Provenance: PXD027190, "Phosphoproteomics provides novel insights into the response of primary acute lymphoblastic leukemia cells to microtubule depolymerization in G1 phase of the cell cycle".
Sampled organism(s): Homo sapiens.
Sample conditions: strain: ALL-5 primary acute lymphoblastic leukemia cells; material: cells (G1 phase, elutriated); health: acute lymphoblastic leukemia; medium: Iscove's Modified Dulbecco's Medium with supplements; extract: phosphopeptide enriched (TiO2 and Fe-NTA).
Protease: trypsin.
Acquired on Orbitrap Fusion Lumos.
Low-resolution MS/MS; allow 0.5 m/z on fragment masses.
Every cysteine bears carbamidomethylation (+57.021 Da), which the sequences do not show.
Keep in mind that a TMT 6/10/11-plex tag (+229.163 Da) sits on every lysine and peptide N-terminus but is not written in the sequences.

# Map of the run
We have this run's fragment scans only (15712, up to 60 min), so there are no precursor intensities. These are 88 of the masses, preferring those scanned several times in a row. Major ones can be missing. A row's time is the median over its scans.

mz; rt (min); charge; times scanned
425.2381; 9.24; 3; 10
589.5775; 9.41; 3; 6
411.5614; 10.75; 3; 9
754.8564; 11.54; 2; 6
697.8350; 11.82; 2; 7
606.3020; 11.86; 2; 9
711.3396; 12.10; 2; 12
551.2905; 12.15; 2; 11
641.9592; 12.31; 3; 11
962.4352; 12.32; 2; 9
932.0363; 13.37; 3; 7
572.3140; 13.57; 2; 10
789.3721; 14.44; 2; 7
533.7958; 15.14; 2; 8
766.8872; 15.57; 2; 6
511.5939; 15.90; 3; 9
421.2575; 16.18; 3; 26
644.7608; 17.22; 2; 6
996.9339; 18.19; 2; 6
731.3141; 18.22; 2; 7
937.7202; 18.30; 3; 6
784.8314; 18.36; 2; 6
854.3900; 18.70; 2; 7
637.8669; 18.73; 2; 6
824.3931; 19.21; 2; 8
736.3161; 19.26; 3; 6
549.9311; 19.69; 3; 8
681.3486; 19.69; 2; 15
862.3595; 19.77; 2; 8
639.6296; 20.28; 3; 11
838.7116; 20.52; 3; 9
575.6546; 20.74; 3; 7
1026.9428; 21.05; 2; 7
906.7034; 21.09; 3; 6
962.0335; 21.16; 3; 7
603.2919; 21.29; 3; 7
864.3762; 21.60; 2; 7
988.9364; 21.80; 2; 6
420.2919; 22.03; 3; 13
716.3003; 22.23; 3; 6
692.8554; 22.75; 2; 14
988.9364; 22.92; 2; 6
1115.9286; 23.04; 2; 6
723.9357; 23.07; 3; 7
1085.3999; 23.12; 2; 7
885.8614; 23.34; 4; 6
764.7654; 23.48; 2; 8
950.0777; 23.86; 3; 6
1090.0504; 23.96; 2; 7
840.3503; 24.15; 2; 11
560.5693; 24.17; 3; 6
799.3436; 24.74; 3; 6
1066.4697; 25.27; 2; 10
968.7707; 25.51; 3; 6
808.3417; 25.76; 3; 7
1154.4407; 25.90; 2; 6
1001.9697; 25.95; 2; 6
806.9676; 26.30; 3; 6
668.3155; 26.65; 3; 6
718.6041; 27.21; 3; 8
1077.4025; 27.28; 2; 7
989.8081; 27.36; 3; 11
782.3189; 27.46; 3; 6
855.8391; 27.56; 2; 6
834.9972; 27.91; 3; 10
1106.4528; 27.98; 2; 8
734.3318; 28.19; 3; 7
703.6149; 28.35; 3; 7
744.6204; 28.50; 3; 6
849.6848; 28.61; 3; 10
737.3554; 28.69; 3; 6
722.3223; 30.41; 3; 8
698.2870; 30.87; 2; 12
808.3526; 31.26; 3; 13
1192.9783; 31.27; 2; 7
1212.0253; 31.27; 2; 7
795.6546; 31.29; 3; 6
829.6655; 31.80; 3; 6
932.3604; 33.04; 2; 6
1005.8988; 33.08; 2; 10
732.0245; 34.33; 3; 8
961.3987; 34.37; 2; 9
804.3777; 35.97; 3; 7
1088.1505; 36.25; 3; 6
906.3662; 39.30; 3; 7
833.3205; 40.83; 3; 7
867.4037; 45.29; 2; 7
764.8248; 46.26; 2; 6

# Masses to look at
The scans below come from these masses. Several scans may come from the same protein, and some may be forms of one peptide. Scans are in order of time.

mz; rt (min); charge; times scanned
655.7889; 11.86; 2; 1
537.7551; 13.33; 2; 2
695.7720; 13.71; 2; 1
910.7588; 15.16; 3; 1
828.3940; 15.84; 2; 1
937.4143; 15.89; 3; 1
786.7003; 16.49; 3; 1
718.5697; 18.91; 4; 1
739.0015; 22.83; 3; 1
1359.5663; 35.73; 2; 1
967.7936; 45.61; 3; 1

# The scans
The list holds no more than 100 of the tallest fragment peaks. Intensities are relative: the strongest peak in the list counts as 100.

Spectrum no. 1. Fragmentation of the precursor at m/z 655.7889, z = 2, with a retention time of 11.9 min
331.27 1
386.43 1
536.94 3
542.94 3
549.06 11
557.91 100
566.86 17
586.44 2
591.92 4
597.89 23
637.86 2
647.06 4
Best match: RSIS(ph)ESS(ph)R
ID confidence: 0.30
Alternative assignments: RSIS(ph)ES(ph)SR (prob. 0.30); RSISES(ph)S(ph)R (prob. 0.10); RS(ph)ISESS(ph)R (prob. 0.10)
Localization is not certain.
Assignments for the first candidate: y4 at 557.91, b3 at 586.44, y3-H3PO4 at 331.27, parent-H2O++ at 647.06

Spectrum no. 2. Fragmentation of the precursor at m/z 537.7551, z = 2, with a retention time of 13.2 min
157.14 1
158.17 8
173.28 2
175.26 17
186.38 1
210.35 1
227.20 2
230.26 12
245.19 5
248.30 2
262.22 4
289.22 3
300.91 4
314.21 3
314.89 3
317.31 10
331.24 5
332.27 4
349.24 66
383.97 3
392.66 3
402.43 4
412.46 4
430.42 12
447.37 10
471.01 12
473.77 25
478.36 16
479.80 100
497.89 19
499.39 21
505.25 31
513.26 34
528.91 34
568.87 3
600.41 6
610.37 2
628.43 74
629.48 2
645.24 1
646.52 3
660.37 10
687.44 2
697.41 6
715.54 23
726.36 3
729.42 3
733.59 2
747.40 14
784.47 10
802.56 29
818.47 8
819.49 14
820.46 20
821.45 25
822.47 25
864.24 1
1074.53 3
Best match: SIS(ph)ESSR
ID confidence: 0.98
Assignments: y1 at 175.26, y2 at 262.22, y3 at 349.24, y4 at 478.36, b1 at 317.31, b2 at 430.42, b4 at 726.36, y1-NH3 at 158.17, y2-NH3 at 245.19, y3-H2O at 331.24, y5-H2O++ at 314.21, y6-H3PO4 at 660.37, b2-H2O at 412.46, b3-H3PO4 at 499.39, b4-H3PO4 at 628.43, b5-H3PO4 at 715.54, b6-H3PO4 at 802.56, a1 at 289.22, a2 at 402.43, parent-H2O++ at 528.91, b4-H3PO4 iso1 at 629.48

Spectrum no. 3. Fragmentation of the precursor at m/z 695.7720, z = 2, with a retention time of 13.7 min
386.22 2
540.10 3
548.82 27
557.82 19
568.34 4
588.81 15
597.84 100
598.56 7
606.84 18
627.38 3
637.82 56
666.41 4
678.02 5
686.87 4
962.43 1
Best match: RS(ph)IS(ph)ESS(ph)R
ID confidence: 0.40
Alternative assignments: RS(ph)IS(ph)ES(ph)SR (prob. 0.30); RS(ph)ISES(ph)S(ph)R (prob. 0.20)
Localization is not certain.
Assignments for the first candidate: b1 at 386.22, b3 at 666.41, b5 at 962.43, y4-H2O at 540.10, y5-H3PO4 at 627.38, b3-H3PO4 at 568.34, parent-H2O++ at 686.87

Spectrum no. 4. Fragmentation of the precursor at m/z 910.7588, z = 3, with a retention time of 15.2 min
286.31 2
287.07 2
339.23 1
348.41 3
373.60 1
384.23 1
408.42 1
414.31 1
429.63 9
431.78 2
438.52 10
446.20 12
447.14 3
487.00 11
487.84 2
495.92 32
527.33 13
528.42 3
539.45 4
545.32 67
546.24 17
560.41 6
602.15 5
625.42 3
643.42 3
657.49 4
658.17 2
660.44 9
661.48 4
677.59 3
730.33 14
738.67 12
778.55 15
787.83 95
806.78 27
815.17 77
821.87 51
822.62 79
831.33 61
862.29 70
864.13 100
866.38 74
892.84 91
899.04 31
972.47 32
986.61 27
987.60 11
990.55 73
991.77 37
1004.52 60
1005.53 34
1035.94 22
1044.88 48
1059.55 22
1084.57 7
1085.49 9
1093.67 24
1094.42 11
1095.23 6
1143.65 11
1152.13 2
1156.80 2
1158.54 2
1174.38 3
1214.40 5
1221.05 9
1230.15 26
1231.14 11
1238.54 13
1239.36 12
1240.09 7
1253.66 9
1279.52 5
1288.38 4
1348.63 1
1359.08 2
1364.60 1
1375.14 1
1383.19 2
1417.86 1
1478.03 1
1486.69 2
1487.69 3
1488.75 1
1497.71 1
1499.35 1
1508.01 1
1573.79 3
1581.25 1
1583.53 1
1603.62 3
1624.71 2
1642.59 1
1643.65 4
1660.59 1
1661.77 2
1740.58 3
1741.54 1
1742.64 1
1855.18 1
Best match: TDRGTDDS(ph)PKDSQEDLQER
ID confidence: 0.98
Assignments: y4 at 545.32, y5 at 660.44, y8 at 1004.52, y9++ at 560.41, y10++ at 738.67, y11 at 1573.79, y11++ at 787.83, b2 at 446.20, b6++ at 438.52, b7 at 990.55, b7++ at 495.92, b10++ at 806.78, b11++ at 864.13, b14++ at 1035.94, b15++ at 1093.67, b17++ at 1214.40, y2-H2O at 286.31, y4-H2O at 527.33, y5-NH3 at 643.42, y11-H2O++ at 778.55, y12-H3PO4++ at 821.87, y17-H3PO4++ at 1094.42, b7-H2O at 972.47, b8-H3PO4 at 1059.55, b11-H3PO4++ at 815.17, b15-H3PO4++ at 1044.88, b15-H2O++ at 1084.57, b7-H2O++ or y10-H2O+++ at 487.00, b2 iso1 at 447.14, y4-H2O iso1 at 528.42, y4 iso1 at 546.24, y5 iso1 at 661.48, y8 iso1 at 1005.53

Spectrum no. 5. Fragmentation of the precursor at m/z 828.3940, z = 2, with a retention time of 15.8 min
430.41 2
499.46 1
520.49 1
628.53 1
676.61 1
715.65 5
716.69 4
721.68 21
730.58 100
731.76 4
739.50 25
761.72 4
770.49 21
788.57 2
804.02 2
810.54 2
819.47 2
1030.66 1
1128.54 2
Best match: SIS(ph)ESS(ph)RSGK
ID confidence: 0.45
Alternative assignments: SIS(ph)ES(ph)SRSGK (prob. 0.15); SISES(ph)S(ph)RSGK (prob. 0.15)
Localization is not certain.
Assignments for the first candidate: y3 at 520.49, y4 at 676.61, b2 at 430.41, y8-H3PO4 at 1128.54, b3-H3PO4 at 499.46, b4-H3PO4 at 628.53, b5-H3PO4 at 715.65, parent-H2O++ at 819.47

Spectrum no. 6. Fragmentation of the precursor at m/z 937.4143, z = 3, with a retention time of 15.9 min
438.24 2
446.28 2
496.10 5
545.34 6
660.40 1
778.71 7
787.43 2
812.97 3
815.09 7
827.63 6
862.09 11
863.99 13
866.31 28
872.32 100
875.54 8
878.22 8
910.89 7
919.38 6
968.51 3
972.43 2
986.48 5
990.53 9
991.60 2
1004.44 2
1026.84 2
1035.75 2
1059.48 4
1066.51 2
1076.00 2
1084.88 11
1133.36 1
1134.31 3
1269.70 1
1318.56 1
Relative to scan 4, the neutral mass is about 79.97 Da heavier. Shared peaks include that scan's b2, b6++, b7, b11++, y4 and y5.
Best match: TDRGTDDS(ph)PKDS(ph)QEDLQER
ID confidence: 0.99
Assignments: y4 at 545.34, y5 at 660.40, y12++ at 910.89, y13++ at 968.51, b2 at 446.28, b6 at 875.54, b6++ at 438.24, b7 at 990.53, b11++ at 863.99, y8-H3PO4 at 986.48, y12-H3PO4++ at 862.09, y13-H3PO4++ at 919.38, y17-H3PO4++ at 1134.31, b7-H2O at 972.43, b8-H3PO4 at 1059.48, b11-H3PO4++ at 815.09, b15-H3PO4++ at 1084.88, b18-H3PO4++ at 1269.70, b7 iso1 at 991.60

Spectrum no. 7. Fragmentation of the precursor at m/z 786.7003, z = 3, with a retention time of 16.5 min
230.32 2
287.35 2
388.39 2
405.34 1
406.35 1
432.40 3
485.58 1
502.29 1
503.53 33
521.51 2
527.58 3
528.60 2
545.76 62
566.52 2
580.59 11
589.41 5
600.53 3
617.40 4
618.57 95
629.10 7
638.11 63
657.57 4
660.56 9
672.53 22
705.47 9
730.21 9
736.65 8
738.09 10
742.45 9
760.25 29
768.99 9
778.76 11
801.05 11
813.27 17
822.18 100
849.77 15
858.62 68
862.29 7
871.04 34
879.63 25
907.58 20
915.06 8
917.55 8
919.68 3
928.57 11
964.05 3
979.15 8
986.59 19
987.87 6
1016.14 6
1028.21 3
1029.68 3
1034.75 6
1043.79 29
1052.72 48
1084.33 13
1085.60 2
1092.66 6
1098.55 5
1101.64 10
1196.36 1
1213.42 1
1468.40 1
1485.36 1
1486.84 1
Against scan 4, the neutral mass is about 372.18 Da lighter. The peaks in common include scan 4's y4 and y5. Moved by the same mass, divided by the ion's charge: scan 4's b7 to 618.57 (b4 here), b15++ to 907.58 (b12++ here).
Best match: GTDDSPKDS(ph)QEDLQER
ID confidence: 0.99
Assignments: y3 at 432.40, y4 at 545.76, y5 at 660.56, y7 at 917.55, y12++ at 871.04, y13++ at 928.57, b3 at 503.53, b4 at 618.57, b5 at 705.47, b7++ at 580.59, b8++ at 638.11, b12++ at 907.58, b13++ at 964.05, b15++ at 1092.66, y4-H2O at 527.58, y9-H3PO4 at 1101.64, y10-H3PO4++ at 730.21, y11-H3PO4++ at 778.76, y12-H3PO4++ at 822.18, y12-H2O++ at 862.29, y13-H3PO4++ at 879.63, y13-H2O++ at 919.68, y15-H3PO4++ at 987.87, b8-H2O++ at 629.10, b9-H3PO4++ at 672.53, b10-H3PO4++ at 736.65, b11-H3PO4++ at 801.05, b12-H3PO4++ at 858.62, b13-H3PO4++ at 915.06, b14-H3PO4++ at 979.15, b15-H3PO4++ at 1043.79

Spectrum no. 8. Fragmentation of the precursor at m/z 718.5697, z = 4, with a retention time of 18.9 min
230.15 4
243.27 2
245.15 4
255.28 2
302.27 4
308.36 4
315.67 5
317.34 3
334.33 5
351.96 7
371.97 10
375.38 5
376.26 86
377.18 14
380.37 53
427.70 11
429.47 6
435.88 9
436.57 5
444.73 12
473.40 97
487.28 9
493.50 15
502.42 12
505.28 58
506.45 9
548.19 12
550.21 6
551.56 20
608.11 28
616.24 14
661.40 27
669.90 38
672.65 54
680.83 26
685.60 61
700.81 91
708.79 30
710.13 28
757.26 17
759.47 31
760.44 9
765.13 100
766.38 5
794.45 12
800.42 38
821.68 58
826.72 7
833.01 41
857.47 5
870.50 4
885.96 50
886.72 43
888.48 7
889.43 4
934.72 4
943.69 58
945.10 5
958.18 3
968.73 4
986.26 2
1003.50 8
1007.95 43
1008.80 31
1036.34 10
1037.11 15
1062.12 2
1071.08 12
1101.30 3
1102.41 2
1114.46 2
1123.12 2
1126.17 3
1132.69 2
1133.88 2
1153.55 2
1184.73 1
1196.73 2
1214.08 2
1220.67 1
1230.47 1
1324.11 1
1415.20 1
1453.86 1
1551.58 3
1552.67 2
Best match: REDEGEPGDEGQLEDEGS(ph)QEK
ID confidence: 0.99
Assignments: y1 at 376.26, y2 at 505.28, y3++ at 317.34, y4 at 800.42, y5 at 857.47, y5++ at 429.47, y6 at 986.26, y7 at 1101.30, y7++ at 551.56, b3++ at 315.67, b6++ at 473.40, b8++ at 550.21, b9++ at 608.11, b10++ at 672.65, b11++ at 700.81, b13++ at 821.68, b14++ at 885.96, b15++ at 943.69, b16++ at 1007.95, b17++ at 1036.34, y4-H3PO4++ at 351.96, y6-H3PO4 at 888.48, y6-H3PO4++ at 444.73, y7-H3PO4 at 1003.50, y7-H3PO4++ at 502.42, y8-H3PO4 at 1132.69, b18-H3PO4++ at 1071.08, b4++ or y5-H3PO4++ at 380.37, a2 or y2-H2O at 487.28, y3-NH3 or y8++ at 616.24, b4 or y5-H3PO4 at 759.47, y11++ or b12++ at 765.13, y1 iso1 at 377.18, y2 iso1 at 506.45, y6-H3PO4 iso1 at 889.43, y7 iso1 at 1102.41, y8-H3PO4 iso1 at 1133.88

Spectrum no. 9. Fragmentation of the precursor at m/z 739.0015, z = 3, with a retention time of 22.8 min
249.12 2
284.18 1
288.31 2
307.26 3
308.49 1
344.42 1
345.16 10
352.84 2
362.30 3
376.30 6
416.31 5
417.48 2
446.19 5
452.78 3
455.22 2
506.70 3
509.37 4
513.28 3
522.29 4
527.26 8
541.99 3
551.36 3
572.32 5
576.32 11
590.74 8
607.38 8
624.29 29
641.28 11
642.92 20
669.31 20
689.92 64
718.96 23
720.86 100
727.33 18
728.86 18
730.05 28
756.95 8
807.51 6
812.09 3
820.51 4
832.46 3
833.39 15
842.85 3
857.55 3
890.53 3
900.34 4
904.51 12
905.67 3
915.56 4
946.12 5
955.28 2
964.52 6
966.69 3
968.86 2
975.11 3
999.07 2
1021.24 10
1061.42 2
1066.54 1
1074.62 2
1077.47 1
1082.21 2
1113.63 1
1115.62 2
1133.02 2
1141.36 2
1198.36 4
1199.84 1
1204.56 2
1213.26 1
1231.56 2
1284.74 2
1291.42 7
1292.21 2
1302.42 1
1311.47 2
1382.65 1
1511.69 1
Best match: TDPS(ph)DSQTGLAEQCAGIR
ID confidence: 0.50
Alternative assignments: TDPSDS(ph)QTGLAEQCAGIR (prob. 0.35); TDPSDSQT(ph)GLAEQCAGIR (prob. 0.10)
Localization is not certain.
Assignments for the first candidate: y2 at 288.31, y3 at 345.16, y4 at 416.31, y5 at 576.32, y6++ at 352.84, y7 at 833.39, y8 at 904.51, y8++ at 452.78, y9++ at 509.37, y10 at 1074.62, b2 at 446.19, b8 at 1141.36, b9 at 1198.36, b11 at 1382.65, b12 at 1511.69, b13++ at 820.51, b14++ at 900.34, b16++ at 964.52, b17++ at 1021.24, b5-H3PO4 at 727.33, b9-H2O++ at 590.74, b10-H3PO4++ at 607.38, b11-H3PO4 at 1284.74, b11-H3PO4++ at 642.92, b16-H3PO4++ at 915.56, y4 iso1 at 417.48, y8 iso1 at 905.67

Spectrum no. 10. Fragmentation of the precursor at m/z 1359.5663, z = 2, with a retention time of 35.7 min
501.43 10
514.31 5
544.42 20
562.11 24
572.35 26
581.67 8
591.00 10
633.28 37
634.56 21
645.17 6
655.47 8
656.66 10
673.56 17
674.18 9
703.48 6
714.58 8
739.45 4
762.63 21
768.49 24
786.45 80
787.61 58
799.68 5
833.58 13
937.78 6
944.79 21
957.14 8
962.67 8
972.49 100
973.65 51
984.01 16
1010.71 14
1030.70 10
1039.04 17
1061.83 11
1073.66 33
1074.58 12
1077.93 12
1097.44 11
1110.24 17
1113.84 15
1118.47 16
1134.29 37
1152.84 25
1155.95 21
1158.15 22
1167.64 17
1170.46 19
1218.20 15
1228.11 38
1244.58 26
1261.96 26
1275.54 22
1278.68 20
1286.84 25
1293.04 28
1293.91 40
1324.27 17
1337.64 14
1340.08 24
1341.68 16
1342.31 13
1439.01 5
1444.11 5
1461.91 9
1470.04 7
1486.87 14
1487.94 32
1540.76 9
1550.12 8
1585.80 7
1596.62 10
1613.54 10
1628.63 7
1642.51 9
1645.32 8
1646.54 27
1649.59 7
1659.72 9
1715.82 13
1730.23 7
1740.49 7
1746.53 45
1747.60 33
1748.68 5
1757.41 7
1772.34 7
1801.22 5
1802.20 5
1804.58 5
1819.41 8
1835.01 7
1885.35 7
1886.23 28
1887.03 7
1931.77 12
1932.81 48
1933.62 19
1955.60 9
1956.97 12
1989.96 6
Best match: DNLTLWTS(ph)DTQGDEAEAGEGGEN
ID confidence: 0.55
Alternative assignments: DNLTLWTSDT(ph)QGDEAEAGEGGEN (prob. 0.40)
Localization is not certain.
Assignments for the first candidate: y6 at 562.11, y7 at 633.28, y9 at 833.58, y12 at 1134.29, y16 at 1645.32, y17 at 1746.53, y18 at 1932.81, b3 at 572.35, b4 at 673.56, b5 at 786.45, b6 at 972.49, b7 at 1073.66, b15 at 1956.97, y16-NH3 at 1628.63, b4-H2O at 655.47, b5-H2O at 768.49, b9-H2O at 1337.64, b11-H3PO4 at 1486.87, a3 at 544.42, b6 iso1 at 973.65, b7 iso1 at 1074.58, y17 iso1 at 1747.60, y18 iso1 at 1933.62

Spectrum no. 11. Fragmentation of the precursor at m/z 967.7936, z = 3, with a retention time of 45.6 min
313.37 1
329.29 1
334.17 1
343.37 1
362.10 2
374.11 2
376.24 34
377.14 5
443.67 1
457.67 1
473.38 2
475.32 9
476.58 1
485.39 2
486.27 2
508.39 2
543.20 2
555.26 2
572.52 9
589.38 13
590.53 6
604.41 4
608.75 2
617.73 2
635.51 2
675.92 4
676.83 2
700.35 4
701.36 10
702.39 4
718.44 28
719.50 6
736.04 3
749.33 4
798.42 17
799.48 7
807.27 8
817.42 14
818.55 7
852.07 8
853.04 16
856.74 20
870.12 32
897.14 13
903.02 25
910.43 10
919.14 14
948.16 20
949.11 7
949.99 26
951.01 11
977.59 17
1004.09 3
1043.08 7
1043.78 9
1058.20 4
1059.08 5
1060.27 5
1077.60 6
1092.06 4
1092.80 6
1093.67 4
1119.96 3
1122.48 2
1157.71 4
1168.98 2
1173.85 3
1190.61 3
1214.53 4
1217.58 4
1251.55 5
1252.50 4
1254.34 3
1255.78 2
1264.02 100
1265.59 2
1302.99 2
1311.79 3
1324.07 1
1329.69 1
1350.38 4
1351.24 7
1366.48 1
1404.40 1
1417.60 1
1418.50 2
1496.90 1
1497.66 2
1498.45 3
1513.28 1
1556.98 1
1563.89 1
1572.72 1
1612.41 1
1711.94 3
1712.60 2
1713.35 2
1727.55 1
Best match: QQDS(ph)QPEEVM(ox)DVLEMVENVK
ID confidence: 0.99
Assignments: y1 at 376.24, y2 at 475.32, y3 at 589.38, y4 at 718.44, y5 at 817.42, y7 at 1077.60, y8 at 1190.61, b7 at 1122.48, b8 at 1251.55, b10++ at 749.33, b12++ at 856.74, b14++ at 977.59, b15++ at 1043.08, b19++ at 1264.02, y4-NH3 at 701.36, b16-H3PO4++ at 1043.78, b11++ or b12-H3PO4++ at 807.27, y1 iso1 at 377.14, y3 iso1 at 590.53, y4-NH3 iso1 at 702.39, y4 iso1 at 719.50, y5 iso1 at 818.55

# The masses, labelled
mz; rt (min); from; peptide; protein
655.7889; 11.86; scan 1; RSIS(ph)ESS(ph)R (site uncertain); PNN
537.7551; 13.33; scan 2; SIS(ph)ESSR; PNN (or a close relative)
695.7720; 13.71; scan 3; RS(ph)IS(ph)ESS(ph)R (site uncertain); PNN
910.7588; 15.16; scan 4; TDRGTDDS(ph)PKDSQEDLQER; TCEAL3 (or a close relative)
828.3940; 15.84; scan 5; SIS(ph)ESS(ph)RSGK (only a guess); PNN, if the peptide is right
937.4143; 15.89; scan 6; TDRGTDDS(ph)PKDS(ph)QEDLQER; TCEAL3 (or a close relative)
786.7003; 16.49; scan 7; GTDDSPKDS(ph)QEDLQER; TCEAL3 (or a close relative)
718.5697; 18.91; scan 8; REDEGEPGDEGQLEDEGS(ph)QEK; TCEAL3
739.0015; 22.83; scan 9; TDPS(ph)DSQTGLAEQCAGIR (site uncertain); CDKN1B
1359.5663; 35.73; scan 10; DNLTLWTS(ph)DTQGDEAEAGEGGEN (site uncertain); YWHAZ
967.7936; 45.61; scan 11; QQDS(ph)QPEEVM(ox)DVLEMVENVK; PNN

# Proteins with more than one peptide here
- Scans 1, 2, 3 and 11: 3 peptides of Pinin (PNN, Q9H307). These scans cover residues 378-397 and 689-696 of its 717 residues. 1 of the peptides could also come from a close relative. Scan 5 may belong here too.
- Scans 4, 6, 7 and 8: 3 peptides of Transcription elongation factor A protein-like 3 (TCEAL3, Q969E4). These scans cover residues 48-68 and 114-132 of its 200 residues. 2 of the peptides could also come from a close relative.